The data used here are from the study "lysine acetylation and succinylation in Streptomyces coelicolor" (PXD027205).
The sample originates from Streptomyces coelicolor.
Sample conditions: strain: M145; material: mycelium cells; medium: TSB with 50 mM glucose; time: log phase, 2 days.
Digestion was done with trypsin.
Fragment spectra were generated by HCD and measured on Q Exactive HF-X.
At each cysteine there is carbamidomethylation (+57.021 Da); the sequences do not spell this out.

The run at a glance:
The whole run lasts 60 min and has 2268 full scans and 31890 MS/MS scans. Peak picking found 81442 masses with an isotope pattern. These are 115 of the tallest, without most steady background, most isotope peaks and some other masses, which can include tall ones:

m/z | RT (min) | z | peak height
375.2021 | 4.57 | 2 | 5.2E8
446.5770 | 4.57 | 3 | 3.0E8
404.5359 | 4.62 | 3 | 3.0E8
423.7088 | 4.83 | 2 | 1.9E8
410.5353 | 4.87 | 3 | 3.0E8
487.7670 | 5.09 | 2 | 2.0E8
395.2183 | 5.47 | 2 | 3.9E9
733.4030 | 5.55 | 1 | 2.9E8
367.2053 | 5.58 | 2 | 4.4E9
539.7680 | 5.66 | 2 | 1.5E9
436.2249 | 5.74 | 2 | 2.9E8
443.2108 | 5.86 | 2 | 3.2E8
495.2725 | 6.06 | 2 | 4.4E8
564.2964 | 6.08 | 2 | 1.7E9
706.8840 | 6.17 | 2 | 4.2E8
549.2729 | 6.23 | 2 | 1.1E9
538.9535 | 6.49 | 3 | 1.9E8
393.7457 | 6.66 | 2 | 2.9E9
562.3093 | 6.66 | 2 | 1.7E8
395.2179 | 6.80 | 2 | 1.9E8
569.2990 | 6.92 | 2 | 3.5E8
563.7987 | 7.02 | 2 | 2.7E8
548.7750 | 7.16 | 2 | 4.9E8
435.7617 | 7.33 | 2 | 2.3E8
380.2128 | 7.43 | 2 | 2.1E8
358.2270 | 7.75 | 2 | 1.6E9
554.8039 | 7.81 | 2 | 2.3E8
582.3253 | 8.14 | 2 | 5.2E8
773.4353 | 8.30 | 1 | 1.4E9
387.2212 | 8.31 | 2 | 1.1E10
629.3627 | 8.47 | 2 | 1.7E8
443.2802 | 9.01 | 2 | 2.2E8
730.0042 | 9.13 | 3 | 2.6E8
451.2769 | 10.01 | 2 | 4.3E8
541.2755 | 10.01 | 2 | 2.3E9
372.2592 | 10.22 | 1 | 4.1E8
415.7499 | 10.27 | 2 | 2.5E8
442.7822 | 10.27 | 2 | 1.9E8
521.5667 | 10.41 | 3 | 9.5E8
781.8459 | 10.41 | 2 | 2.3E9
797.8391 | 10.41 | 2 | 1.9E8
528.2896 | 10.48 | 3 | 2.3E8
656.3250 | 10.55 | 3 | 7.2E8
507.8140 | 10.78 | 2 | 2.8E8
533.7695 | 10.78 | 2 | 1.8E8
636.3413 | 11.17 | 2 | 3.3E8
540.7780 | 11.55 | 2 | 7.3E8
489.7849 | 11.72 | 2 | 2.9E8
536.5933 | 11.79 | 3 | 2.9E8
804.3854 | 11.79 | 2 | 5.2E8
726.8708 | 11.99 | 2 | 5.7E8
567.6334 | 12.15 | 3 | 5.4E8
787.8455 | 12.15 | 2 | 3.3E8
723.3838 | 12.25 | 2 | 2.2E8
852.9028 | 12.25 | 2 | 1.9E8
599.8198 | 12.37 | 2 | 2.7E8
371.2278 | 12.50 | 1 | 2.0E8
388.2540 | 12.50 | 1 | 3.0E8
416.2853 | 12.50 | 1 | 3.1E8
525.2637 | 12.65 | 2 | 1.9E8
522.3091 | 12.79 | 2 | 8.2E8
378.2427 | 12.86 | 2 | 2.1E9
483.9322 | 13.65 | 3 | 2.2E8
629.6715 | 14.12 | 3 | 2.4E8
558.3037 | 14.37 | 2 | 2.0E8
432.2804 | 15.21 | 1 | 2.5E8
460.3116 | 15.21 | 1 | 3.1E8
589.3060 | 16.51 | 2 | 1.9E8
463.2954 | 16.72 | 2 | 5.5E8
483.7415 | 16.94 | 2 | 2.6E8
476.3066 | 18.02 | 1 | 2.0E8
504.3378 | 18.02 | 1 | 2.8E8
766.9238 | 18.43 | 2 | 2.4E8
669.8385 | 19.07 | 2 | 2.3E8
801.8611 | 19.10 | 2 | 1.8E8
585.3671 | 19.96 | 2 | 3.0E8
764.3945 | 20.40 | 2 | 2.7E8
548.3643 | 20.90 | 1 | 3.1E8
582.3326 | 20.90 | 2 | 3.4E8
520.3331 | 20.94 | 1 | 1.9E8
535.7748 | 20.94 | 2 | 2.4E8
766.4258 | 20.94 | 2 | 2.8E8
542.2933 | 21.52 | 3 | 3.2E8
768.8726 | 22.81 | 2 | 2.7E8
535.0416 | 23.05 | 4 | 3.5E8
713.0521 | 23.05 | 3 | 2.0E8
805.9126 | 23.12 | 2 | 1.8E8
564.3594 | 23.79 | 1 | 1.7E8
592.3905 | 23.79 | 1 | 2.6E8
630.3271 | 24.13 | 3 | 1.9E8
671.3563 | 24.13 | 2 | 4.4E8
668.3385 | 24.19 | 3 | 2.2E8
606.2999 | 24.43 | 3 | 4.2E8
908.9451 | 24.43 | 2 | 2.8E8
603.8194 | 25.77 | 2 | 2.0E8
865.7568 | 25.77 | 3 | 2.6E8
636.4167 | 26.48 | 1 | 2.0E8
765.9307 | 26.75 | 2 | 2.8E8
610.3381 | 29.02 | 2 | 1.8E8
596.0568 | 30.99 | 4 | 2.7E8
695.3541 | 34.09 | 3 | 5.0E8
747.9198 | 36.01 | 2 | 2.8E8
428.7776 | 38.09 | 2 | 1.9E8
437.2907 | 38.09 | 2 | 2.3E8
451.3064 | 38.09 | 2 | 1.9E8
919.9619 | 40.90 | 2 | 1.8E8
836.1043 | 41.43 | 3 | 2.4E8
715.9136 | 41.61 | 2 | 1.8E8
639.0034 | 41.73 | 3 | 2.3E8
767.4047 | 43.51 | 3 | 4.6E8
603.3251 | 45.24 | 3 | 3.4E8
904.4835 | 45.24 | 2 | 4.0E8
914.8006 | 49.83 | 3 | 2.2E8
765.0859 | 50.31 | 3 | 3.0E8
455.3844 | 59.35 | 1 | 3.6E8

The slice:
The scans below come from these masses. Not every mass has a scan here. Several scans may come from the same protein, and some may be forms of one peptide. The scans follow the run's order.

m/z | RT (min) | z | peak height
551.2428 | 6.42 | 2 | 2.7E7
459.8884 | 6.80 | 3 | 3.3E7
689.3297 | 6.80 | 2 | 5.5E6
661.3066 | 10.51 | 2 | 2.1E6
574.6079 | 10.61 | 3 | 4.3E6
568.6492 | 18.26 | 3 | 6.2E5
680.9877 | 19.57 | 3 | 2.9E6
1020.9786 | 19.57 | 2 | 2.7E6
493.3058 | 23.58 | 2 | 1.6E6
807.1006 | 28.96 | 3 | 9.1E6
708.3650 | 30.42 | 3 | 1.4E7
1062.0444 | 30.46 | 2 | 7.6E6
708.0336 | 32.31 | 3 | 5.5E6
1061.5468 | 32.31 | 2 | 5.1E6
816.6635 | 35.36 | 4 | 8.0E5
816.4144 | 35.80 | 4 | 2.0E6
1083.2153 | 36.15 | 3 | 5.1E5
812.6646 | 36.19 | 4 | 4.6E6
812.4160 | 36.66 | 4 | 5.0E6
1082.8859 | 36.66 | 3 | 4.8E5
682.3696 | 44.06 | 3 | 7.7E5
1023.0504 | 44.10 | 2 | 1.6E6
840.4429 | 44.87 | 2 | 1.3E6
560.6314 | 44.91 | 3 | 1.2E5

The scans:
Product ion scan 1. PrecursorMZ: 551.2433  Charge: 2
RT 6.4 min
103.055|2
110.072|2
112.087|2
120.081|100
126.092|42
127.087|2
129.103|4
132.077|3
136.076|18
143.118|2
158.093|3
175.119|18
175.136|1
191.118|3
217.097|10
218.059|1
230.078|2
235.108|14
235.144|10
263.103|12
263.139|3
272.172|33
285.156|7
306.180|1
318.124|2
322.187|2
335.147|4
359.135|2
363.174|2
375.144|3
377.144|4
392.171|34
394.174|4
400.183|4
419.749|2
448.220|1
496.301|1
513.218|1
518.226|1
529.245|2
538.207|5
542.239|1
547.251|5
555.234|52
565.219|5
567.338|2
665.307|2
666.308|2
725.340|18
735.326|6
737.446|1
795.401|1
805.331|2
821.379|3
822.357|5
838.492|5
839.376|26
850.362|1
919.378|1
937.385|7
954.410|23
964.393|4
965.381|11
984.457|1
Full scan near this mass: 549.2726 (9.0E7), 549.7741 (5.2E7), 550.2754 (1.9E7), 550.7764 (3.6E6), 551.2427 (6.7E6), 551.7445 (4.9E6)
Identified fragments:
175.119,y1
335.147,y2
392.171,y3
555.234,y4
725.340,y5
363.174,y5^2+
839.376,y6
954.410,y7
263.103,b2
377.144,b3
547.251,b4
158.093,y1-NH3
318.124,y2-NH3
375.144,y3-NH3
538.207,y4-NH3
822.357,y6-NH3
937.385,y7-NH3
359.135,b3-H2O
529.245,b4-H2O
235.108,a2
542.239,precursor-H2O^2+
218.059,internal GC
230.078,internal DN
285.156,internal NK[Acetyl]
400.183,internal DNK[Acetyl]
448.220,internal NK[Acetyl]Y
112.087,R-NH3 immonium
120.081,F immonium
126.092,K(ac)-NH3 immonium
136.076,Y immonium
143.118,K(ac) immonium
Likeliest peptide: FDNK[Acetyl]YGCR
Confidence: firm, 99%
Protein: Adenosylhomocysteinase (ahcY, Q9KZM1)

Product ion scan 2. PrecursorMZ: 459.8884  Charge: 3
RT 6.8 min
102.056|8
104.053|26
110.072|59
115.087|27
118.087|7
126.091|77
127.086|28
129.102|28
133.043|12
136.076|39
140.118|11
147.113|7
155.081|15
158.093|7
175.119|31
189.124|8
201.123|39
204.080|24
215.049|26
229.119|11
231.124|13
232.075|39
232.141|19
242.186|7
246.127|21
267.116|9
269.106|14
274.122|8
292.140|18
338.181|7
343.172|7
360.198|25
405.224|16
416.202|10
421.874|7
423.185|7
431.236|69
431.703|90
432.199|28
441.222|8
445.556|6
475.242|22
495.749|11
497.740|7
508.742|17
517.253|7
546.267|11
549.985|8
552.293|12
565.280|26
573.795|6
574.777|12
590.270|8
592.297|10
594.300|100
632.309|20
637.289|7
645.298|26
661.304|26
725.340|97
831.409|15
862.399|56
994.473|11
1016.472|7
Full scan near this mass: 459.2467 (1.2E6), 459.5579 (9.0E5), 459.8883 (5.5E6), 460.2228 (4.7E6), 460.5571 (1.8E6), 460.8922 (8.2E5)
Identified fragments:
175.119,y1
338.181,y2
475.242,y3
590.270,y4
661.304,y5
831.409,y6
994.473,y7
497.740,y7^2+
546.267,y8^2+
574.777,y9^2+
229.119,b2
158.093,y1-NH3
201.123,a2
102.056,E immonium
110.072,H immonium
126.091,K(ac)-NH3 immonium
136.076,Y immonium
Likeliest peptide: VEGPYK[Acetyl]ADHYR with an M+1 precursor
Confidence: good, 90%
Protein: Adenosylhomocysteinase (ahcY, Q9KZM1)

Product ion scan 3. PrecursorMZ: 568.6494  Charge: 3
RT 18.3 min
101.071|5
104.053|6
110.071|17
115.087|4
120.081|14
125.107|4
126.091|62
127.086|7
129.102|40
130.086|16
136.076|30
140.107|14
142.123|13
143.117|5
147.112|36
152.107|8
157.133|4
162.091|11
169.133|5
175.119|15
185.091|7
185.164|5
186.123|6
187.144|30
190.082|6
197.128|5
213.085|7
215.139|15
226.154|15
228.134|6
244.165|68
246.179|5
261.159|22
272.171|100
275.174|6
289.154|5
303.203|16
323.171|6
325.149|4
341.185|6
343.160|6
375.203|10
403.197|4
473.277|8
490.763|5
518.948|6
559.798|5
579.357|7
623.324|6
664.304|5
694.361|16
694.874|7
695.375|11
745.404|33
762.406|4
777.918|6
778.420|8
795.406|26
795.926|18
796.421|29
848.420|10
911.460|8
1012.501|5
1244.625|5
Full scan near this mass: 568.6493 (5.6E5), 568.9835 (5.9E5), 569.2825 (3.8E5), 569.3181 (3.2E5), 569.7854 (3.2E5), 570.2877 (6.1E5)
Identified fragments:
147.112,y1
246.179,y2
303.203,y3
152.107,y3^2+
579.357,y5
694.874,y12^2+
745.404,y13^2+
795.926,y14^2+
215.139,b2
129.102,y1-H2O
130.086,y1-NH3
197.128,b2-H2O
187.144,a2
101.071,Q immonium
136.076,Y immonium
695.375,y12^2+ isotope
796.421,y14^2+ isotope
Likeliest peptide: LTTLRPEQADYIGVK
Confidence: firm, 99%
Protein: Adenosylhomocysteinase (ahcY, Q9KZM1)

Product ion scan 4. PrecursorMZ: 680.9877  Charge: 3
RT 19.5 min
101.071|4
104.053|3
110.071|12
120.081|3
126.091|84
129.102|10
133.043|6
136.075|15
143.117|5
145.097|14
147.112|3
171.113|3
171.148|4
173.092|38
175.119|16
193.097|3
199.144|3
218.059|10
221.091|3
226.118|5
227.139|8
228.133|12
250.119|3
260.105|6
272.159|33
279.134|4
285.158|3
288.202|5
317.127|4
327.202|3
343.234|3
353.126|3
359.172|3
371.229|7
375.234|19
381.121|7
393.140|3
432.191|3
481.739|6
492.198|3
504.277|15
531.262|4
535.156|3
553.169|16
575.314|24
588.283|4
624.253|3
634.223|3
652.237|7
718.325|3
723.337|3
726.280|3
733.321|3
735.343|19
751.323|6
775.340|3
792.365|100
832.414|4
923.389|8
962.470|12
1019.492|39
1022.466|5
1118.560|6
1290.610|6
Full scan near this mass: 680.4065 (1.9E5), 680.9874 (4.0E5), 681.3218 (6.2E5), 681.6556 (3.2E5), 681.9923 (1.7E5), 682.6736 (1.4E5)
Identified fragments:
175.119,y1
288.202,y2
375.234,y3
504.277,y4
575.314,y5
735.343,y6
792.365,y7
962.470,y8
481.739,y8^2+
1019.492,y9
1118.560,y10
1290.610,y12
173.092,b2
272.159,b3
371.229,b4
531.262,b5
588.283,b6
923.389,b9
1022.466,b10
359.172,y6-H2O^2+
775.340,y7-NH3
145.097,a2
343.234,a4
171.113,internal AV
171.148,internal VV-CO
193.097,internal GY-CO
199.144,internal VV
218.059,internal CG
221.091,internal GY
228.133,internal GK[Acetyl]
260.105,internal VC
317.127,internal VCG
327.202,internal VGK[Acetyl]
381.121,internal CGY
393.140,internal GYGD
126.091,K(ac)-NH3 immonium
133.043,C(cam) immonium
136.075,Y immonium
143.117,K(ac) immonium
Likeliest peptide: TAVVCGYGDVGK[Acetyl]GCAESLR
Confidence: firm, 99%
Protein: Adenosylhomocysteinase (ahcY, Q9KZM1)

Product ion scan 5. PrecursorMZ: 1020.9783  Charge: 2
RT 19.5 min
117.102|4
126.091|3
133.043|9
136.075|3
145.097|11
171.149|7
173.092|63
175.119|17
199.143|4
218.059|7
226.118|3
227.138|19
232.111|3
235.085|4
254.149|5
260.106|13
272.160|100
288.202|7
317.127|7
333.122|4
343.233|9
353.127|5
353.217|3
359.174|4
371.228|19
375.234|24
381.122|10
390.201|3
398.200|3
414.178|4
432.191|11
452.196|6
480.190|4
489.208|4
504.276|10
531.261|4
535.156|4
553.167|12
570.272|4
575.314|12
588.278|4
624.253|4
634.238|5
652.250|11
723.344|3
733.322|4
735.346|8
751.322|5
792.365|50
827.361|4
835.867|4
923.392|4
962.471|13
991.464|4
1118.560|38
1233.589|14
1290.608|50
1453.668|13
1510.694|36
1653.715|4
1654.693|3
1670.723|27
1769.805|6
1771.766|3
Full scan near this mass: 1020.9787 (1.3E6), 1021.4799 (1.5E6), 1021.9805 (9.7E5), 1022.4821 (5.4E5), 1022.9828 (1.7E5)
Same neutral mass as scan 4, at another charge and at about the same time. The peaks in common include scan 4's y3, y4, y5, y6, y7, y8, y10 and y12.
Identified fragments:
175.119,y1
288.202,y2
375.234,y3
504.276,y4
575.314,y5
735.346,y6
792.365,y7
962.471,y8
1118.560,y10
1233.589,y11
1290.608,y12
1453.668,y13
1510.694,y14
1670.723,y15
835.867,y15^2+
1769.805,y16
173.092,b2
272.160,b3
371.228,b4
531.261,b5
588.278,b6
923.392,b9
254.149,b3-H2O
353.217,b4-H2O
570.272,b6-H2O
145.097,a2
343.233,a4
171.149,internal VV-CO
199.143,internal VV
218.059,internal CG
232.111,internal VC-CO
260.106,internal VC
317.127,internal VCG
359.174,internal VVC
381.122,internal CGY
480.190,internal VCGY
126.091,K(ac)-NH3 immonium
133.043,C(cam) immonium
136.075,Y immonium
Likeliest peptide: TAVVCGYGDVGK[Acetyl]GCAESLR
Confidence: firm, 99%
Protein: Adenosylhomocysteinase (ahcY, Q9KZM1)

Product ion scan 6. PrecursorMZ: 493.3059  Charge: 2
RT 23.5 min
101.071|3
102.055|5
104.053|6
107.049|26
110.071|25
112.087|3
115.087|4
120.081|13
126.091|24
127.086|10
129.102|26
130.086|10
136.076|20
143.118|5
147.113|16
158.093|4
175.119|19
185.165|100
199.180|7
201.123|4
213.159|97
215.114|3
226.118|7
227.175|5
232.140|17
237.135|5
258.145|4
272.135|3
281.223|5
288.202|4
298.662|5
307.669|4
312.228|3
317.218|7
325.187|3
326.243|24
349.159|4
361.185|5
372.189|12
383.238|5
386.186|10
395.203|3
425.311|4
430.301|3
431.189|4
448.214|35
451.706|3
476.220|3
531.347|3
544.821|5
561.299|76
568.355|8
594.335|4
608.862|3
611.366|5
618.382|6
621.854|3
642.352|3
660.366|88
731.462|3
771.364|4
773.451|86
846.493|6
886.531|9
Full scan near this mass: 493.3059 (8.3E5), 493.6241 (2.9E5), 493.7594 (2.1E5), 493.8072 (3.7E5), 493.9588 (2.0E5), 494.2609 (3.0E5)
Identified fragments:
175.119,y1
232.140,y2
361.185,y3
448.214,y4
561.299,y5
660.366,y6
773.451,y7
886.531,y8
213.159,b2
326.243,b3
425.311,b4
158.093,y1-NH3
215.114,y2-NH3
431.189,y4-NH3
642.352,y6-H2O
185.165,a2
199.180,internal LI-CO
201.123,internal LS
227.175,internal LI
102.055,E immonium
112.087,R-NH3 immonium
Likeliest peptide: VLIVLSEGR
Confidence: firm, 99%
Protein: Adenosylhomocysteinase (ahcY, Q9KZM1)

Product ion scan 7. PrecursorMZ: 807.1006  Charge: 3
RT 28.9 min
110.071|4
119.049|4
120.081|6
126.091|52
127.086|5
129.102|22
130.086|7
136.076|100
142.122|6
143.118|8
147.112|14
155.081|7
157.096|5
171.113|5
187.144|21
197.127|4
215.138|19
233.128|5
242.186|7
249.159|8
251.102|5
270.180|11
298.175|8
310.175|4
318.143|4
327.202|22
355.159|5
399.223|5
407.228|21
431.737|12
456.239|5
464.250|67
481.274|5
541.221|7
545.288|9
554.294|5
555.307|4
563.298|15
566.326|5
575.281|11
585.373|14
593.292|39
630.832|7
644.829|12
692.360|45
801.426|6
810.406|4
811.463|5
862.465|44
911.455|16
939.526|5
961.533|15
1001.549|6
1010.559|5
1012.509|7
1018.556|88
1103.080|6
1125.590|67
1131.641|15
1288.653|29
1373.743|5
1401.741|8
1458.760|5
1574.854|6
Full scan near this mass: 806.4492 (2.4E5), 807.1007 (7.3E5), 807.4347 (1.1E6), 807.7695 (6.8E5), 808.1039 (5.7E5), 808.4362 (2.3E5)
Relative to scan 3, the neutral mass is about 715.35 Da heavier. Recurring here: scan 3's b2 and y1. Moved by the same mass, divided by the ion's charge: scan 3's y2 to 961.533 (y8 here), y3 to 1018.556 (y9 here), y13^2+ to 1103.080 (y19^2+ here).
Identified fragments:
147.112,y1
310.175,y2
407.228,y3
464.250,y4
593.292,y5
692.360,y6
862.465,y7
431.737,y7^2+
961.533,y8
481.274,y8^2+
1018.556,y9
1131.641,y10
566.326,y10^2+
1103.080,y19^2+
215.138,b2
585.373,b5
811.463,b7
939.526,b8
1010.559,b9
1125.590,b10
563.298,b10^2+
1288.653,b11
644.829,b11^2+
1401.741,b12
1458.760,b13
129.102,y1-H2O
130.086,y1-NH3
575.281,y5-H2O
197.127,b2-H2O
298.175,b3-H2O
554.294,b10-H2O^2+
187.144,a2
1373.743,a12
801.426,precursor-NH3^3+
127.086,internal GP-CO
155.081,internal GP
157.096,internal GV
171.113,internal IG
242.186,internal VK[Acetyl]-CO
270.180,internal VK[Acetyl]
318.143,internal GPY
327.202,internal GVK[Acetyl]
355.159,internal PEQ
399.223,internal K[Acetyl]VE
541.221,internal PEQAD
126.091,K(ac)-NH3 immonium
136.076,Y immonium
143.118,K(ac) immonium
Likeliest peptide: LTTLRPEQADYIGVK[Acetyl]VEGPYK
Confidence: firm, 99%
Protein: Adenosylhomocysteinase (ahcY, Q9KZM1)

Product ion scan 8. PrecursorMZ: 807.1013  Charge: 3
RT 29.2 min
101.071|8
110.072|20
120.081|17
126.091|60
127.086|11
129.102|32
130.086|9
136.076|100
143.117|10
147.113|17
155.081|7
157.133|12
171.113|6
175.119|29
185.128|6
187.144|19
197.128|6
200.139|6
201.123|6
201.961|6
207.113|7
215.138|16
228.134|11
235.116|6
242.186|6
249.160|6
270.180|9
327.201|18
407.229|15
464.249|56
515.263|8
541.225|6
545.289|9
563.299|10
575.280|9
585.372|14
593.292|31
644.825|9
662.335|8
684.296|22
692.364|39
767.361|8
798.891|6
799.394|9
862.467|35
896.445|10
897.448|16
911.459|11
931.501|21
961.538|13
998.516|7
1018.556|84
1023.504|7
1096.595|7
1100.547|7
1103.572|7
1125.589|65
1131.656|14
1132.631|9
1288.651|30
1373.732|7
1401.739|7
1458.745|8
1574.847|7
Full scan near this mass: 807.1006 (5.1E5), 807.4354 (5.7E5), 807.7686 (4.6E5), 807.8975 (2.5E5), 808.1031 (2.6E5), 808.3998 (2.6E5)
Same precursor as scan 7 and at about the same time. Shared peaks include scan 7's y1, y3, y4, y5, y6, y7, y8 and y9.
Identified fragments:
147.113,y1
407.229,y3
464.249,y4
593.292,y5
692.364,y6
862.467,y7
961.538,y8
1018.556,y9
215.138,b2
585.372,b5
1125.589,b10
563.299,b10^2+
1288.651,b11
644.825,b11^2+
1401.739,b12
1458.745,b13
129.102,y1-H2O
130.086,y1-NH3
575.280,y5-H2O
197.128,b2-H2O
998.516,b18-NH3^2+
187.144,a2
127.086,internal GP-CO
155.081,internal GP
171.113,internal IG
242.186,internal VK[Acetyl]-CO
270.180,internal VK[Acetyl]
327.201,internal GVK[Acetyl]
541.225,internal PEQAD
101.071,Q immonium
126.091,K(ac)-NH3 immonium
136.076,Y immonium
143.117,K(ac) immonium
Likeliest peptide: LTTLRPEQADYIGVK[Acetyl]VEGPYK
Confidence: firm, 99%
Protein: Adenosylhomocysteinase (ahcY, Q9KZM1)

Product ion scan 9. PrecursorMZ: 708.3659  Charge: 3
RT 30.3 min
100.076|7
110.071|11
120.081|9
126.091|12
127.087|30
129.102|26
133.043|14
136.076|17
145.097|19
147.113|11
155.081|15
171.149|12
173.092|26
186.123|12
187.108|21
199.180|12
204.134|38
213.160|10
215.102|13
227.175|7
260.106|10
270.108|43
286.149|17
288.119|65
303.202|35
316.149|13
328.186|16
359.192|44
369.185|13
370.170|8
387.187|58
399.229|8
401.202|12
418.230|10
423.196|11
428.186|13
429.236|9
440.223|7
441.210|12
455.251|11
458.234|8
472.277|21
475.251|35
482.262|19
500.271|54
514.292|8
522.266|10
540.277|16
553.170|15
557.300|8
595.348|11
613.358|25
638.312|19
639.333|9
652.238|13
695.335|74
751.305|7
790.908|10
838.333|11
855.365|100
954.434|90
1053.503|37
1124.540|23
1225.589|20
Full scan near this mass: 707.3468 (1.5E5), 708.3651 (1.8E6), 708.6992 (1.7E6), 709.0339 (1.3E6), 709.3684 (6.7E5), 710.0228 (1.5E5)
Identified fragments: no assignments
Likeliest peptide: unidentified

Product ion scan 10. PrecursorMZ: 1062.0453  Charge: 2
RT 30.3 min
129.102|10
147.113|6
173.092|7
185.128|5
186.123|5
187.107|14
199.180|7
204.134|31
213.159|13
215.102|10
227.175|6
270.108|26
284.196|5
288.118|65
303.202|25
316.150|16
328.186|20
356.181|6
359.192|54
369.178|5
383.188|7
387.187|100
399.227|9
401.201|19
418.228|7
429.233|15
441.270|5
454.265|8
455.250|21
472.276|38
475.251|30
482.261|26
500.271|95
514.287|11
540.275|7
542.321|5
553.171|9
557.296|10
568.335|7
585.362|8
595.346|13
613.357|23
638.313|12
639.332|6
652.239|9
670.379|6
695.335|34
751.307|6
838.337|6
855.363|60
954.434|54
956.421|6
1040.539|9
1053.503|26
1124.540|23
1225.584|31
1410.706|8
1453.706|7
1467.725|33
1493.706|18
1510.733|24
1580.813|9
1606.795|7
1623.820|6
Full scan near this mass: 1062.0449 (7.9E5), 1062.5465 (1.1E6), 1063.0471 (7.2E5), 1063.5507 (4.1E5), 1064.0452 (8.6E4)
Identified fragments:
147.113,y1
204.134,y2
303.202,y3
418.228,y4
475.251,y5
638.313,y6
695.335,y7
855.363,y8
954.434,y9
1053.503,y10
1124.540,y11
1225.584,y12
1453.706,y14
1510.733,y15
1623.820,y16
173.092,b2
288.118,b3
387.187,b4
500.271,b5
613.357,b6
670.379,b7
129.102,y1-H2O
186.123,y2-H2O
187.107,y2-NH3
401.201,y4-NH3
838.337,y8-NH3
1493.706,y15-NH3
1606.795,y16-NH3
270.108,b3-H2O
369.178,b4-H2O
482.261,b5-H2O
595.346,b6-H2O
359.192,a4
472.276,a5
585.362,a6
199.180,internal LI-CO
213.159,internal VL
215.102,internal DV
227.175,internal LI
284.196,internal LIG
316.150,internal TDV
328.186,internal DVL
429.233,internal TDVL
441.270,internal DVLI
Likeliest peptide: ATDVLIGGK[Carbamyl]TAVVCGYGDVGK
Confidence: good, 90%
Protein: Adenosylhomocysteinase (ahcY, Q9KZM1)

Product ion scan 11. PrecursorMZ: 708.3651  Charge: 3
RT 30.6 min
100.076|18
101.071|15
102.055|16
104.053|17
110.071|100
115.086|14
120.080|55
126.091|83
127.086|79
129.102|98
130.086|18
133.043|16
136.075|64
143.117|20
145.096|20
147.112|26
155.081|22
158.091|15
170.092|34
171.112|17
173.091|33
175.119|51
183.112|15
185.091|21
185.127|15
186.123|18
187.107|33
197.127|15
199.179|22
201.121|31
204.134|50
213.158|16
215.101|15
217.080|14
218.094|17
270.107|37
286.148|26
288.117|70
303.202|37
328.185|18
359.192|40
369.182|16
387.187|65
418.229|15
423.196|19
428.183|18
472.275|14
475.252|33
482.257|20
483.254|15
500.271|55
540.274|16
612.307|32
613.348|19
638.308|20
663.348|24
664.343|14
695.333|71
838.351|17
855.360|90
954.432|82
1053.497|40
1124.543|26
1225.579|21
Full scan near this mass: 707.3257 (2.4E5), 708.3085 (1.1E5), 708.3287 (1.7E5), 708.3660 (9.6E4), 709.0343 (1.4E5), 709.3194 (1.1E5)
Identified fragments:
147.112,y1
204.134,y2
303.202,y3
418.229,y4
475.252,y5
638.308,y6
695.333,y7
855.360,y8
428.183,y8^2+
954.432,y9
1053.497,y10
1124.543,y11
1225.579,y12
173.091,b2
288.117,b3
387.187,b4
500.271,b5
613.348,b6
129.102,y1-H2O
130.086,y1-NH3
186.123,y2-H2O
187.107,y2-NH3
838.351,y8-NH3
155.081,b2-H2O
270.107,b3-H2O
369.182,b4-H2O
482.257,b5-H2O
145.096,a2
359.192,a4
472.275,a5
171.112,internal IG
213.158,internal VL
215.101,internal DV
217.080,internal TD
328.185,internal DVL
126.091,K(ac)-NH3 immonium
133.043,C(cam) immonium
136.075,Y immonium
143.117,K(ac) immonium
Likeliest peptide: ATDVLIGGK[Acetyl]TAVVCGYGDVGK with an M+1 precursor
Confidence: firm, 99%
Protein: Adenosylhomocysteinase (ahcY, Q9KZM1)

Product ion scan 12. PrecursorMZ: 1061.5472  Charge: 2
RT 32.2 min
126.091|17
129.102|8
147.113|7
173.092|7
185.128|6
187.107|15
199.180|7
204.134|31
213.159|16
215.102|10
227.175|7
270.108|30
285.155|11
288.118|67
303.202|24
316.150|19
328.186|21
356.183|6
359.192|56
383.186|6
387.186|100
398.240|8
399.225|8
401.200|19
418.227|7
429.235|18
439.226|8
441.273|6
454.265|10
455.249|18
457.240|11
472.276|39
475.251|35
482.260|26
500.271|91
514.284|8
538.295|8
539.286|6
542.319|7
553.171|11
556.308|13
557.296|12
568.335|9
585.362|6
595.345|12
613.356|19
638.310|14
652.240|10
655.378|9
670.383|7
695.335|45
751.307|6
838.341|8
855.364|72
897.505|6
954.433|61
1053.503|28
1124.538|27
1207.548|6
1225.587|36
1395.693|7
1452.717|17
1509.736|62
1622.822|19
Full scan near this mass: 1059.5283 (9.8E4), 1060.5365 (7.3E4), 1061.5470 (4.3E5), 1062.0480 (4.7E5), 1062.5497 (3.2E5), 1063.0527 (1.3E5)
Against scan 10, the neutral mass is about 1.00 Da lighter. Recurring here: that scan's y5, y6, y7, y8, y9, y10, y11 and y12. Shifted by that mass: scan 10's y14 to 1452.717, y15 to 1509.736, y16 to 1622.822.
Identified fragments:
147.113,y1
204.134,y2
303.202,y3
418.227,y4
475.251,y5
638.310,y6
695.335,y7
855.364,y8
954.433,y9
1053.503,y10
1124.538,y11
1225.587,y12
1395.693,y13
1452.717,y14
1509.736,y15
1622.822,y16
173.092,b2
288.118,b3
387.186,b4
500.271,b5
613.356,b6
670.383,b7
897.505,b9
129.102,y1-H2O
187.107,y2-NH3
401.200,y4-NH3
457.240,y5-H2O
838.341,y8-NH3
270.108,b3-H2O
482.260,b5-H2O
595.345,b6-H2O
359.192,a4
472.276,a5
585.362,a6
199.180,internal LI-CO
213.159,internal VL
215.102,internal DV
227.175,internal LI
285.155,internal GGK[Acetyl]
316.150,internal TDV
328.186,internal DVL
398.240,internal IGGK[Acetyl]
429.235,internal TDVL
441.273,internal DVLI
126.091,K(ac)-NH3 immonium
Likeliest peptide: ATDVLIGGK[Acetyl]TAVVCGYGDVGK
Confidence: firm, 99%
Protein: Adenosylhomocysteinase (ahcY, Q9KZM1)

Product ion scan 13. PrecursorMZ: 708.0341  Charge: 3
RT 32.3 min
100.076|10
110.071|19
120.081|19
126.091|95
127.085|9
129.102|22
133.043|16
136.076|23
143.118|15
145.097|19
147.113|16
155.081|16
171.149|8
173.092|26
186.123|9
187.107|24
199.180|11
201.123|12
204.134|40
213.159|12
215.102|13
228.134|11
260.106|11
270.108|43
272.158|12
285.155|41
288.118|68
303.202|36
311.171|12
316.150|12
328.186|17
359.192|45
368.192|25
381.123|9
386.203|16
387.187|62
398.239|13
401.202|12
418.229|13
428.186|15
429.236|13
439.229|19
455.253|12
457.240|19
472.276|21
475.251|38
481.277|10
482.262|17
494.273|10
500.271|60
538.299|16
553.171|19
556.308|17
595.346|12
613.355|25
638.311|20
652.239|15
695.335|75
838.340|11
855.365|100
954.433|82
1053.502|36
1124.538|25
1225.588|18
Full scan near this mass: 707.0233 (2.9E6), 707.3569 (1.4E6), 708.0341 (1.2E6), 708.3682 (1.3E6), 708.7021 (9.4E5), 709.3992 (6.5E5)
Same neutral mass as scan 12, at another charge and at about the same time. The peaks in common include that scan's y5, y6, y7, y8, y9, y10, y11 and y12.
Identified fragments:
147.113,y1
204.134,y2
303.202,y3
418.229,y4
475.251,y5
638.311,y6
695.335,y7
855.365,y8
428.186,y8^2+
954.433,y9
1053.502,y10
1124.538,y11
1225.588,y12
173.092,b2
288.118,b3
387.187,b4
500.271,b5
613.355,b6
129.102,y1-H2O
186.123,y2-H2O
187.107,y2-NH3
401.202,y4-NH3
457.240,y5-H2O
838.340,y8-NH3
155.081,b2-H2O
270.108,b3-H2O
482.262,b5-H2O
595.346,b6-H2O
145.097,a2
359.192,a4
472.276,a5
213.159,internal VL
215.102,internal DV
228.134,internal GK[Acetyl]
260.106,internal VC
272.158,internal K[Acetyl]T
285.155,internal GGK[Acetyl]
316.150,internal TDV
328.186,internal DVL
381.123,internal CGY
386.203,internal GGK[Acetyl]T
398.239,internal IGGK[Acetyl]
429.236,internal TDVL
126.091,K(ac)-NH3 immonium
133.043,C(cam) immonium
136.076,Y immonium
143.118,K(ac) immonium
Likeliest peptide: ATDVLIGGK[Acetyl]TAVVCGYGDVGK
Confidence: firm, 99%
Protein: Adenosylhomocysteinase (ahcY, Q9KZM1)

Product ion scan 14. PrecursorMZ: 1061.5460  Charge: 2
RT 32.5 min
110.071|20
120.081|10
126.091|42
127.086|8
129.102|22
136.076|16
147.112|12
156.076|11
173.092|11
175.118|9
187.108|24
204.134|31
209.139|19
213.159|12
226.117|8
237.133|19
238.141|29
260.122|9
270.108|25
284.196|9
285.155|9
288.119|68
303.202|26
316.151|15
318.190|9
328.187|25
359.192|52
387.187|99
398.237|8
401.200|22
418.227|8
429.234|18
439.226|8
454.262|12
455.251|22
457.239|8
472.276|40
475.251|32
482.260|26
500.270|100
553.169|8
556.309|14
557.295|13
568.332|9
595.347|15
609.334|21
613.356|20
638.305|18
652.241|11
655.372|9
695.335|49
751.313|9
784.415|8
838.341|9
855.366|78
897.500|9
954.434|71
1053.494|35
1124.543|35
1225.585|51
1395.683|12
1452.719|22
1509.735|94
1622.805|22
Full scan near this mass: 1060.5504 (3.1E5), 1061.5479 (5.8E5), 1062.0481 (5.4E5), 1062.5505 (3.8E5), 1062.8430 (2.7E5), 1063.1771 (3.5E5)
Same precursor as scan 12 and at about the same time. The peaks in common include that scan's y9, y10, y11, y12, y13, y14, y15 and y16.
Identified fragments:
147.112,y1
204.134,y2
303.202,y3
418.227,y4
475.251,y5
695.335,y7
855.366,y8
954.434,y9
1053.494,y10
1124.543,y11
1225.585,y12
1395.683,y13
1452.719,y14
1509.735,y15
1622.805,y16
173.092,b2
288.119,b3
387.187,b4
500.270,b5
613.356,b6
897.500,b9
129.102,y1-H2O
187.108,y2-NH3
401.200,y4-NH3
457.239,y5-H2O
838.341,y8-NH3
270.108,b3-H2O
482.260,b5-H2O
595.347,b6-H2O
260.122,a3
359.192,a4
472.276,a5
213.159,internal VL
284.196,internal LIG
285.155,internal GGK[Acetyl]
316.151,internal TDV
328.187,internal DVL
398.237,internal IGGK[Acetyl]
429.234,internal TDVL
126.091,K(ac)-NH3 immonium
136.076,Y immonium
Likeliest peptide: ATDVLIGGK[Acetyl]TAVVCGYGDVGK
Confidence: firm, 99%
Protein: Adenosylhomocysteinase (ahcY, Q9KZM1)

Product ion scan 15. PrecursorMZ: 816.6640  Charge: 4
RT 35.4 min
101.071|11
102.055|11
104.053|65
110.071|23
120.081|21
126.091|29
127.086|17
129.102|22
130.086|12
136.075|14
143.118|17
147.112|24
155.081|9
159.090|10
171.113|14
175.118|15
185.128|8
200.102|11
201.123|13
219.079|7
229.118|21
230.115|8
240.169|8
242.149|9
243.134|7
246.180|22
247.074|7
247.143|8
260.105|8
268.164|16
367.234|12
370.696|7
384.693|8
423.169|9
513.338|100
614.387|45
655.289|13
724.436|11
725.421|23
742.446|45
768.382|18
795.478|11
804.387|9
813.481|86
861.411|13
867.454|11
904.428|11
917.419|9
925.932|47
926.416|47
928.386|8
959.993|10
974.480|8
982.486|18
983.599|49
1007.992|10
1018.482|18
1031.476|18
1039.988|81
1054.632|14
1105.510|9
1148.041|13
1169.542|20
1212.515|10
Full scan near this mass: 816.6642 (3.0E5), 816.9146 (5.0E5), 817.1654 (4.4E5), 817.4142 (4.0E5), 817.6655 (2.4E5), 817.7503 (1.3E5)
Identified fragments:
147.112,y1
246.180,y2
513.338,y5
614.387,y6
742.446,y7
813.481,y8
983.599,y10
1054.632,y11
959.993,y18^2+
655.289,b5
768.382,b6
384.693,b6^2+
867.454,b7
804.387,b14^2+
861.411,b15^2+
925.932,b16^2+
982.486,b17^2+
1039.988,b18^2+
1105.510,b19^2+
1169.542,b21^2+
129.102,y1-H2O
130.086,y1-NH3
724.436,y7-H2O
725.421,y7-NH3
795.478,y8-H2O
917.419,b16-NH3^2+
1031.476,b18-NH3^2+
127.086,internal PG-CO
143.118,internal IG-CO
155.081,internal PG
171.113,internal IG
185.128,internal AI
200.102,internal QA
201.123,internal ID-CO
219.079,internal DM-CO
229.118,internal ID
230.115,internal QT
242.149,internal AGL
243.134,internal EI
247.074,internal DM
260.105,internal MAG
268.164,internal PGI
367.234,internal PGIV
101.071,Q immonium
102.055,E immonium
104.053,M immonium
110.071,H immonium
120.081,F immonium
Likeliest peptide: M[Oxidation]K[Carbamyl]HQAIVGNIGHFDNEIDMAGLAQTPGIVK
Confidence: good, 90%
Protein: Adenosylhomocysteinase (ahcY, Q9KZM1)

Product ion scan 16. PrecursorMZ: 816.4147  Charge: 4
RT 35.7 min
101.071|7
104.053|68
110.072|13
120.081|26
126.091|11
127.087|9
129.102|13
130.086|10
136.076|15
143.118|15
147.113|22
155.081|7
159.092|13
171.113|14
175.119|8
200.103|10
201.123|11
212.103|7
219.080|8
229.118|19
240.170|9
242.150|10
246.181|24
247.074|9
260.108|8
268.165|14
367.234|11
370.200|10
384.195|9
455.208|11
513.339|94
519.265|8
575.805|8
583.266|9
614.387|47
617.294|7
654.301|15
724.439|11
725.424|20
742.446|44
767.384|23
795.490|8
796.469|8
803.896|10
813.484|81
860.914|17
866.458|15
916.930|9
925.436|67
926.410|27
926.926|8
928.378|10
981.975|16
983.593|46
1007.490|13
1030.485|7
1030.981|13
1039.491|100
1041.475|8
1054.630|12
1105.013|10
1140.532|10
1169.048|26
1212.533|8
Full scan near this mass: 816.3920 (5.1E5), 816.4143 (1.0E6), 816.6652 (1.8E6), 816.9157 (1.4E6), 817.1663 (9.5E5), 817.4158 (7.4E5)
Relative to scan 15, this peptide measures about 1.00 Da lighter. The peaks in common include that scan's y1, y2, y5, y6, y7, y8, y10 and y11. Shifted by that mass, divided by the ion's charge: that scan's b5 to 654.301, b6 to 767.384, b6^2+ to 384.195, b7 to 866.458, b14^2+ to 803.896.
Identified fragments:
147.113,y1
246.181,y2
513.339,y5
614.387,y6
742.446,y7
813.484,y8
983.593,y10
1054.630,y11
455.208,b3
583.266,b4
654.301,b5
767.384,b6
384.195,b6^2+
866.458,b7
519.265,b9^2+
575.805,b10^2+
803.896,b14^2+
860.914,b15^2+
925.436,b16^2+
617.294,b16^3+
981.975,b17^2+
1039.491,b18^2+
1105.013,b19^2+
1140.532,b20^2+
1169.048,b21^2+
129.102,y1-H2O
130.086,y1-NH3
724.439,y7-H2O
725.424,y7-NH3
916.930,b16-NH3^2+
1030.485,b18-H2O^2+
1030.981,b18-NH3^2+
127.087,internal PG-CO
155.081,internal PG
171.113,internal IG
200.103,internal QA
201.123,internal ID-CO
219.080,internal DM-CO
229.118,internal ID
242.150,internal AGL
247.074,internal DM
260.108,internal MAG
268.165,internal PGI
367.234,internal PGIV
101.071,Q immonium
104.053,M immonium
110.072,H immonium
120.081,F immonium
126.091,K(ac)-NH3 immonium
143.118,K(ac) immonium
Likeliest peptide: M[Oxidation]K[Acetyl]HQAIVGNIGHFDNEIDMAGLAQTPGIVK
Confidence: firm, 98%
Protein: Adenosylhomocysteinase (ahcY, Q9KZM1)

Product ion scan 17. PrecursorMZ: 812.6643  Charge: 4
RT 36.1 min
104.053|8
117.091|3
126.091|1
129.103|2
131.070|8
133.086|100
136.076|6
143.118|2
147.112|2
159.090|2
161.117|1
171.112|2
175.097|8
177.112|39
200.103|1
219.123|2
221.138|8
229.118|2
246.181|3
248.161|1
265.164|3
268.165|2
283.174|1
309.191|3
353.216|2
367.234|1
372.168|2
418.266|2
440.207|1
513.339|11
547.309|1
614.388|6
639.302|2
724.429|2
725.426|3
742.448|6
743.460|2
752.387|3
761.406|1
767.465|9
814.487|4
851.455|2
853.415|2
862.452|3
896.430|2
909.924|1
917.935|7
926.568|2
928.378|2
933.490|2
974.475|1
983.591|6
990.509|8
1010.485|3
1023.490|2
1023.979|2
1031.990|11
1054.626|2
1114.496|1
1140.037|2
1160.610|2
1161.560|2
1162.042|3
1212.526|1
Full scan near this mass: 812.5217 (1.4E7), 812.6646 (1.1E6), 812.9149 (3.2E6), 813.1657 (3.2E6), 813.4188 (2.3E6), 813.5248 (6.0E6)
Against scan 15, this peptide measures about 16.00 Da lighter. The peaks in common include scan 15's y1, y2, y5, y6, y7, y10 and y11. Shifted by that mass, divided by the ion's charge: that scan's b5 to 639.302, b6 to 752.387, b7 to 851.455, b15^2+ to 853.415, b16^2+ to 917.935.
Identified fragments:
147.112,y1
246.181,y2
513.339,y5
614.388,y6
742.448,y7
926.568,y9
983.591,y10
1054.626,y11
440.207,b3
639.302,b5
752.387,b6
851.455,b7
853.415,b15^2+
917.935,b16^2+
974.475,b17^2+
1031.990,b18^2+
129.103,y1-H2O
724.429,y7-H2O
725.426,y7-NH3
268.165,internal PGI
367.234,internal PGIV
104.053,M immonium
Likeliest peptide: MK[Carbamyl]HQAIVGNIGHFDNEIDMAGLAQTPGIVK
Confidence: fair, 80%
Could also be: [Carbamyl]-MKHQAIVGNIGHFDNEIDMAGLAQTPGIVK, speculative, 5%
Positional isomers that this scan does not fully resolve.
Protein: Adenosylhomocysteinase (ahcY, Q9KZM1)

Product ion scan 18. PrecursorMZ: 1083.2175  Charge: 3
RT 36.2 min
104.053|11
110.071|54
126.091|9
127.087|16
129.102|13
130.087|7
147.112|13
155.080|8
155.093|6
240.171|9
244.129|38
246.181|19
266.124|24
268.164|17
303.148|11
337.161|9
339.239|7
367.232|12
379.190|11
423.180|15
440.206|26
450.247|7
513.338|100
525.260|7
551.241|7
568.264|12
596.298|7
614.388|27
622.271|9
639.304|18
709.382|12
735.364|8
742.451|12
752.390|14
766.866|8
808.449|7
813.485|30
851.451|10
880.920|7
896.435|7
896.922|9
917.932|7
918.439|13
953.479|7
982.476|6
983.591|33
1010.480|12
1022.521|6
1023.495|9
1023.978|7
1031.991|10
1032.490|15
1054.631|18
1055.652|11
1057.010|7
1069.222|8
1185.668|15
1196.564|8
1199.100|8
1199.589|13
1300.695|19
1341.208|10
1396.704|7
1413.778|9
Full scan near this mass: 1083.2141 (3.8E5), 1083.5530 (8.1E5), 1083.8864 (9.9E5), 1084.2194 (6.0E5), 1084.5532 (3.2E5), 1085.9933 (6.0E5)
Compared with scan 15, the neutral mass is about 16.00 Da lighter. Shared peaks include that scan's y1, y2, y5, y6, y7, y8, y10 and y11. Shifted by that mass, divided by the ion's charge: scan 15's b5 to 639.304, b6 to 752.390, b7 to 851.451, b16^2+ to 917.932, b18^2+ to 1031.991.
Identified fragments:
147.112,y1
246.181,y2
513.338,y5
614.388,y6
742.451,y7
813.485,y8
983.591,y10
1054.631,y11
1185.668,y12
1300.695,y13
1413.778,y14
1057.010,y20^2+
1199.100,y23^2+
303.148,b2
440.206,b3
568.264,b4
639.304,b5
752.390,b6
851.451,b7
1022.521,b9
917.932,b16^2+
1031.991,b18^2+
129.102,y1-H2O
130.087,y1-NH3
423.180,b3-NH3
551.241,b4-NH3
622.271,b5-NH3
735.364,b6-NH3
1023.495,b18-NH3^2+
127.087,internal PG-CO
155.080,internal PG
266.124,internal HQ
268.164,internal PGI
337.161,internal HQA
367.232,internal PGIV
450.247,internal HQAI
104.053,M immonium
110.071,H immonium
918.439,b16^2+ isotope
1032.490,b18^2+ isotope
Likeliest peptide: MK[Carbamyl]HQAIVGNIGHFDNEIDMAGLAQTPGIVK
Confidence: good, 85%
Could also be: [Carbamyl]-MKHQAIVGNIGHFDNEIDMAGLAQTPGIVK, speculative, 5%
Positional isomers that this scan does not fully resolve.
Protein: Adenosylhomocysteinase (ahcY, Q9KZM1)

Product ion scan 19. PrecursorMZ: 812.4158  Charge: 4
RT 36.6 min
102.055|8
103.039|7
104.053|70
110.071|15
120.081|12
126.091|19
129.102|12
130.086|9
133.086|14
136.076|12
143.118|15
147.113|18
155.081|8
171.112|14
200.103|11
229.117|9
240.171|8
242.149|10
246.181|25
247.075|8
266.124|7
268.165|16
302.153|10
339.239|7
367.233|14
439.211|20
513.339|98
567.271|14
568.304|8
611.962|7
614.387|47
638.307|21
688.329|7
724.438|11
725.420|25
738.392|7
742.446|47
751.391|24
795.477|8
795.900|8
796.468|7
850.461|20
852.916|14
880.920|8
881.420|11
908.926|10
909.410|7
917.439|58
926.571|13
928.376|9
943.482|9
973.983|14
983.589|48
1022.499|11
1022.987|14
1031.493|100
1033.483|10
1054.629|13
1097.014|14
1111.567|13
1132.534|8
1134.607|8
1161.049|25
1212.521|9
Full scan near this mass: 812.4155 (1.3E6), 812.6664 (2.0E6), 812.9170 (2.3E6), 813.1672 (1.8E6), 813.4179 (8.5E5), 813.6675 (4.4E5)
Relative to scan 16, this peptide measures about 16.00 Da lighter. Recurring here: scan 16's y1, y2, y5, y6, y7, y10 and y11. Moved by the same mass: scan 16's b3 to 439.211, b4 to 567.271, b5 to 638.307, b6 to 751.391, b7 to 850.461.
Identified fragments:
147.113,y1
246.181,y2
513.339,y5
614.387,y6
742.446,y7
926.571,y9
983.589,y10
1054.629,y11
302.153,b2
439.211,b3
567.271,b4
638.307,b5
751.391,b6
850.461,b7
1134.607,b10
795.900,b14^2+
852.916,b15^2+
917.439,b16^2+
611.962,b16^3+
973.983,b17^2+
1031.493,b18^2+
1097.014,b19^2+
1132.534,b20^2+
1161.049,b21^2+
129.102,y1-H2O
130.086,y1-NH3
724.438,y7-H2O
725.420,y7-NH3
795.477,y8-H2O
908.926,b16-NH3^2+
1022.987,b18-NH3^2+
155.081,internal PG
171.112,internal IG
200.103,internal QA
229.117,internal ID
242.149,internal AGL
247.075,internal DM
266.124,internal HQ
268.165,internal PGI
367.233,internal PGIV
102.055,E immonium
104.053,M immonium
110.071,H immonium
120.081,F immonium
126.091,K(ac)-NH3 immonium
143.118,K(ac) immonium
Likeliest peptide: MK[Acetyl]HQAIVGNIGHFDNEIDMAGLAQTPGIVK
Confidence: firm, 99%
Protein: Adenosylhomocysteinase (ahcY, Q9KZM1)

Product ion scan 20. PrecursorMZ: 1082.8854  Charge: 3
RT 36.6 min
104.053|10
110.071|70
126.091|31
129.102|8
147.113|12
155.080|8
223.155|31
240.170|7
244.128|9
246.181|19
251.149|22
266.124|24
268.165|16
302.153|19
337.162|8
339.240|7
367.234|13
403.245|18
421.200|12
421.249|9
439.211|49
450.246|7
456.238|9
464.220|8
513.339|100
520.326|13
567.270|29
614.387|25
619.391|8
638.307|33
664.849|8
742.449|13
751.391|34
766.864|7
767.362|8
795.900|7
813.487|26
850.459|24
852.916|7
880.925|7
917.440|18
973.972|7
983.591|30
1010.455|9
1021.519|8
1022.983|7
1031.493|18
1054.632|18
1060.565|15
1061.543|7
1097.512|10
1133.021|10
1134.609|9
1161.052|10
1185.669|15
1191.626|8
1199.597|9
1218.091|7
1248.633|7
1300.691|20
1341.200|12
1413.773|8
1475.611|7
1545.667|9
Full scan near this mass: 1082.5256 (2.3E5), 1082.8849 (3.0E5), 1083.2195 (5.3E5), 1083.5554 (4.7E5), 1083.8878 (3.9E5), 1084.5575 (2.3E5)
Same neutral mass as scan 19, in a different charge state and at about the same time. Shared peaks include that scan's b21^2+, y1, y2, y5, y6, y7, y10 and y11.
Identified fragments:
147.113,y1
246.181,y2
513.339,y5
614.387,y6
742.449,y7
813.487,y8
983.591,y10
1054.632,y11
1185.669,y12
1300.691,y13
1413.773,y14
1248.633,y24^2+
302.153,b2
439.211,b3
567.270,b4
638.307,b5
751.391,b6
850.459,b7
1021.519,b9
1134.609,b10
1191.626,b11
664.849,b12^2+
795.900,b14^2+
852.916,b15^2+
917.440,b16^2+
973.972,b17^2+
1031.493,b18^2+
1161.052,b21^2+
129.102,y1-H2O
421.200,b3-H2O
1022.983,b18-NH3^2+
155.080,internal PG
266.124,internal HQ
268.165,internal PGI
337.162,internal HQA
367.234,internal PGIV
450.246,internal HQAI
104.053,M immonium
110.071,H immonium
126.091,K(ac)-NH3 immonium
Likeliest peptide: MK[Acetyl]HQAIVGNIGHFDNEIDMAGLAQTPGIVK
Confidence: firm, 99%
Protein: Adenosylhomocysteinase (ahcY, Q9KZM1)

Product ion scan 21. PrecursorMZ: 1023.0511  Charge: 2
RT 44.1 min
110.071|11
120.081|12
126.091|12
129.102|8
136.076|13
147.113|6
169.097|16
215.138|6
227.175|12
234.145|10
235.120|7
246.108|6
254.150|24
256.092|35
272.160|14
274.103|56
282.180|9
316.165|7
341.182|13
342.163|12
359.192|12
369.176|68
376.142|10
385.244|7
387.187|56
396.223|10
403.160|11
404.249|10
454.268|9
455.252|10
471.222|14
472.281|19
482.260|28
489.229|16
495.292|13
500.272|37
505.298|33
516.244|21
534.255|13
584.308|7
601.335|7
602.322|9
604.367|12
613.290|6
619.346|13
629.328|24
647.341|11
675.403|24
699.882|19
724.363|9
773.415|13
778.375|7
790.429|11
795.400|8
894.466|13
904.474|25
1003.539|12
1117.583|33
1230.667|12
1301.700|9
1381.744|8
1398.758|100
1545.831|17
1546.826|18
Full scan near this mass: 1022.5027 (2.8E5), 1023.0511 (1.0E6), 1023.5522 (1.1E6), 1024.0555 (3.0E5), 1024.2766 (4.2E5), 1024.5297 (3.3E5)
Identified fragments:
147.113,y1
234.145,y2
404.249,y3
505.298,y4
604.367,y5
675.403,y6
790.429,y7
904.474,y8
1003.539,y9
1117.583,y10
1230.667,y11
1301.700,y12
1398.758,y13
699.882,y13^2+
1545.831,y14
773.415,y14^2+
274.103,b3
387.187,b4
500.272,b5
647.341,b6
129.102,y1-H2O
256.092,b3-H2O
369.176,b4-H2O
482.260,b5-H2O
629.328,b6-H2O
246.108,a3
359.192,a4
619.346,a6
169.097,internal PA
215.138,internal TL
227.175,internal LL
254.150,internal TK[Acetyl]-H2O
272.160,internal TK[Acetyl]
282.180,internal PAI
316.165,internal FPA
385.244,internal GTLL
396.223,internal PAIN
495.292,internal PAINV
120.081,F immonium
126.091,K(ac)-NH3 immonium
1546.826,y14 isotope
Likeliest peptide: DGTLLFPAINVNDAVTK[Acetyl]SK
Confidence: firm, 99%
Protein: Adenosylhomocysteinase (ahcY, Q9KZM1)

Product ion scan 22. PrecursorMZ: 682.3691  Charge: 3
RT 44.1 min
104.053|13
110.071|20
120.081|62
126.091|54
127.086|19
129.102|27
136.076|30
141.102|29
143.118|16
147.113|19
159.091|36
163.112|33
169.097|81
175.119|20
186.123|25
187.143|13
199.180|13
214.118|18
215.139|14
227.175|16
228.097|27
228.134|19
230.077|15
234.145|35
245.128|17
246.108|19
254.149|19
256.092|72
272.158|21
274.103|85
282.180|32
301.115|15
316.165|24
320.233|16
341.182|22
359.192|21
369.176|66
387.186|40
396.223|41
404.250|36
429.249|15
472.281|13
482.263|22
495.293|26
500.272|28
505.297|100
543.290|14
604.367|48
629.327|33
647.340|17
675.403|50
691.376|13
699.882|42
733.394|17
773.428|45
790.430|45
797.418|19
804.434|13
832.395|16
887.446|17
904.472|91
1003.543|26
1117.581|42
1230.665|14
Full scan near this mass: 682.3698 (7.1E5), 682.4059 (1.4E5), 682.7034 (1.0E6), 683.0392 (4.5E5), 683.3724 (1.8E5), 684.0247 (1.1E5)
The same neutral mass as scan 21, at another charge and at about the same time. The peaks in common include scan 21's y5, y6, y7, y8, y9, y10, y11 and y13^2+.
Identified fragments:
147.113,y1
234.145,y2
404.250,y3
505.297,y4
604.367,y5
675.403,y6
790.430,y7
904.472,y8
1003.543,y9
1117.581,y10
1230.665,y11
699.882,y13^2+
274.103,b3
387.186,b4
500.272,b5
647.340,b6
129.102,y1-H2O
887.446,y8-NH3
691.376,y13-NH3^2+
256.092,b3-H2O
369.176,b4-H2O
482.263,b5-H2O
629.327,b6-H2O
797.418,b8-H2O
246.108,a3
359.192,a4
141.102,internal PA-CO
169.097,internal PA
186.123,internal NV-CO
187.143,internal TL-CO
199.180,internal LL-CO
214.118,internal NV
215.139,internal TL
227.175,internal LL
228.134,internal IN
230.077,internal ND
245.128,internal FP
254.149,internal TK[Acetyl]-H2O
272.158,internal TK[Acetyl]
282.180,internal PAI
301.115,internal NDA
316.165,internal FPA
396.223,internal PAIN
429.249,internal LFPA
495.293,internal PAINV
120.081,F immonium
126.091,K(ac)-NH3 immonium
143.118,K(ac) immonium
Likeliest peptide: DGTLLFPAINVNDAVTK[Acetyl]SK
Confidence: firm, 99%
Protein: Adenosylhomocysteinase (ahcY, Q9KZM1)

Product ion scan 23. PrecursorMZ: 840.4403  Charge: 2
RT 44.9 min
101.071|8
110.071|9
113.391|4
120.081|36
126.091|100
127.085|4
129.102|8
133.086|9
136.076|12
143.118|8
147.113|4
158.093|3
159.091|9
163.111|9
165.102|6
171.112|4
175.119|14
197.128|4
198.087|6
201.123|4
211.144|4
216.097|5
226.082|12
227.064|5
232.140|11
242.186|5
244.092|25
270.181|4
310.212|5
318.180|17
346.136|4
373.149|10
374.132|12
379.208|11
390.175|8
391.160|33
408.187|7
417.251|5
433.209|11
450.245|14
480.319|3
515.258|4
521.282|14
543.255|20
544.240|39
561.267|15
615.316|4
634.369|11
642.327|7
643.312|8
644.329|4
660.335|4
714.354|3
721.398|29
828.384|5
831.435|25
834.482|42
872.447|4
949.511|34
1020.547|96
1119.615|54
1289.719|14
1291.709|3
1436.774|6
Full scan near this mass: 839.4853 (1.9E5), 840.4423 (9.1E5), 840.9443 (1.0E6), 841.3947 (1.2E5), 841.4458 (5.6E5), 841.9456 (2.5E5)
Identified fragments:
175.119,y1
232.140,y2
379.208,y3
450.245,y4
521.282,y5
634.369,y6
721.398,y7
834.482,y8
949.511,y9
1020.547,y10
1119.615,y11
1289.719,y12
244.092,b2
391.160,b3
561.267,b4
660.335,b5
158.093,y1-NH3
226.082,b2-H2O
227.064,b2-NH3
373.149,b3-H2O
374.132,b3-NH3
543.255,b4-H2O
544.240,b4-NH3
642.327,b5-H2O
643.312,b5-NH3
828.384,b7-H2O
101.071,a1
216.097,a2
831.435,precursor-H2O^2+
171.112,internal VA
201.123,internal LS
242.186,internal K[Acetyl]V-CO
270.181,internal K[Acetyl]V
318.180,internal FK[Acetyl]
417.251,internal FK[Acetyl]V
433.209,internal DFK[Acetyl]
120.081,F immonium
126.091,K(ac)-NH3 immonium
143.118,K(ac) immonium
Likeliest peptide: QDFK[Acetyl]VADLSLAAFGR
Confidence: firm, 99%
Protein: Adenosylhomocysteinase (ahcY, Q9KZM1)

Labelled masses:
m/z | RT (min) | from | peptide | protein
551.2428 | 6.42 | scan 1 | FDNK[Acetyl]YGCR | ahcY
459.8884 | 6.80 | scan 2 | VEGPYK[Acetyl]ADHYR with an M+1 precursor | ahcY
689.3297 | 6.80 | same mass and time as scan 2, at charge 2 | VEGPYK[Acetyl]ADHYR with an M+1 precursor | ahcY
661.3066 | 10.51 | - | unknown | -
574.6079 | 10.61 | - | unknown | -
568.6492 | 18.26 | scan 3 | LTTLRPEQADYIGVK | ahcY
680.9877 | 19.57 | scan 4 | TAVVCGYGDVGK[Acetyl]GCAESLR | ahcY
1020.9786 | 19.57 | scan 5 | TAVVCGYGDVGK[Acetyl]GCAESLR | ahcY
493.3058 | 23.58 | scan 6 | VLIVLSEGR | ahcY
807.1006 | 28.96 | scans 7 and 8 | LTTLRPEQADYIGVK[Acetyl]VEGPYK | ahcY
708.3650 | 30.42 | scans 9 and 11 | ATDVLIGGK[Acetyl]TAVVCGYGDVGK with an M+1 precursor | ahcY
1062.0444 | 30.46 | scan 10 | ATDVLIGGK[Carbamyl]TAVVCGYGDVGK | ahcY
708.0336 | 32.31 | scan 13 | ATDVLIGGK[Acetyl]TAVVCGYGDVGK | ahcY
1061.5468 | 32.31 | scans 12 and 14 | ATDVLIGGK[Acetyl]TAVVCGYGDVGK | ahcY
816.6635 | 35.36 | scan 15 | M[Oxidation]K[Carbamyl]HQAIVGNIGHFDNEIDMAGLAQTPGIVK | ahcY
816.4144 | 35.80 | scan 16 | M[Oxidation]K[Acetyl]HQAIVGNIGHFDNEIDMAGLAQTPGIVK | ahcY
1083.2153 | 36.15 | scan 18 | MK[Carbamyl]HQAIVGNIGHFDNEIDMAGLAQTPGIVK (site uncertain) | ahcY
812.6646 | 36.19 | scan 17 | MK[Carbamyl]HQAIVGNIGHFDNEIDMAGLAQTPGIVK (site uncertain) | ahcY
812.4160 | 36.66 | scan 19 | MK[Acetyl]HQAIVGNIGHFDNEIDMAGLAQTPGIVK | ahcY
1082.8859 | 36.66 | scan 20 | MK[Acetyl]HQAIVGNIGHFDNEIDMAGLAQTPGIVK | ahcY
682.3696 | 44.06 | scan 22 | DGTLLFPAINVNDAVTK[Acetyl]SK | ahcY
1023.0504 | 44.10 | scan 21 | DGTLLFPAINVNDAVTK[Acetyl]SK | ahcY
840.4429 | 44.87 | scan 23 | QDFK[Acetyl]VADLSLAAFGR | ahcY
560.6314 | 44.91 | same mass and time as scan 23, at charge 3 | QDFK[Acetyl]VADLSLAAFGR | ahcY

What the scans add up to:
- Scans 1, 2, 3, 4, 5, 6, 7, 8, 10, 11, 12, 13, 14, 15, 16, 17, 18, 19, 20, 21, 22 and 23: 10 peptides of Adenosylhomocysteinase (ahcY, Q9KZM1). These scans cover residues 8-22, 222-248, 258-285, 342-371, 388-396 and 459-484 of its 485 residues.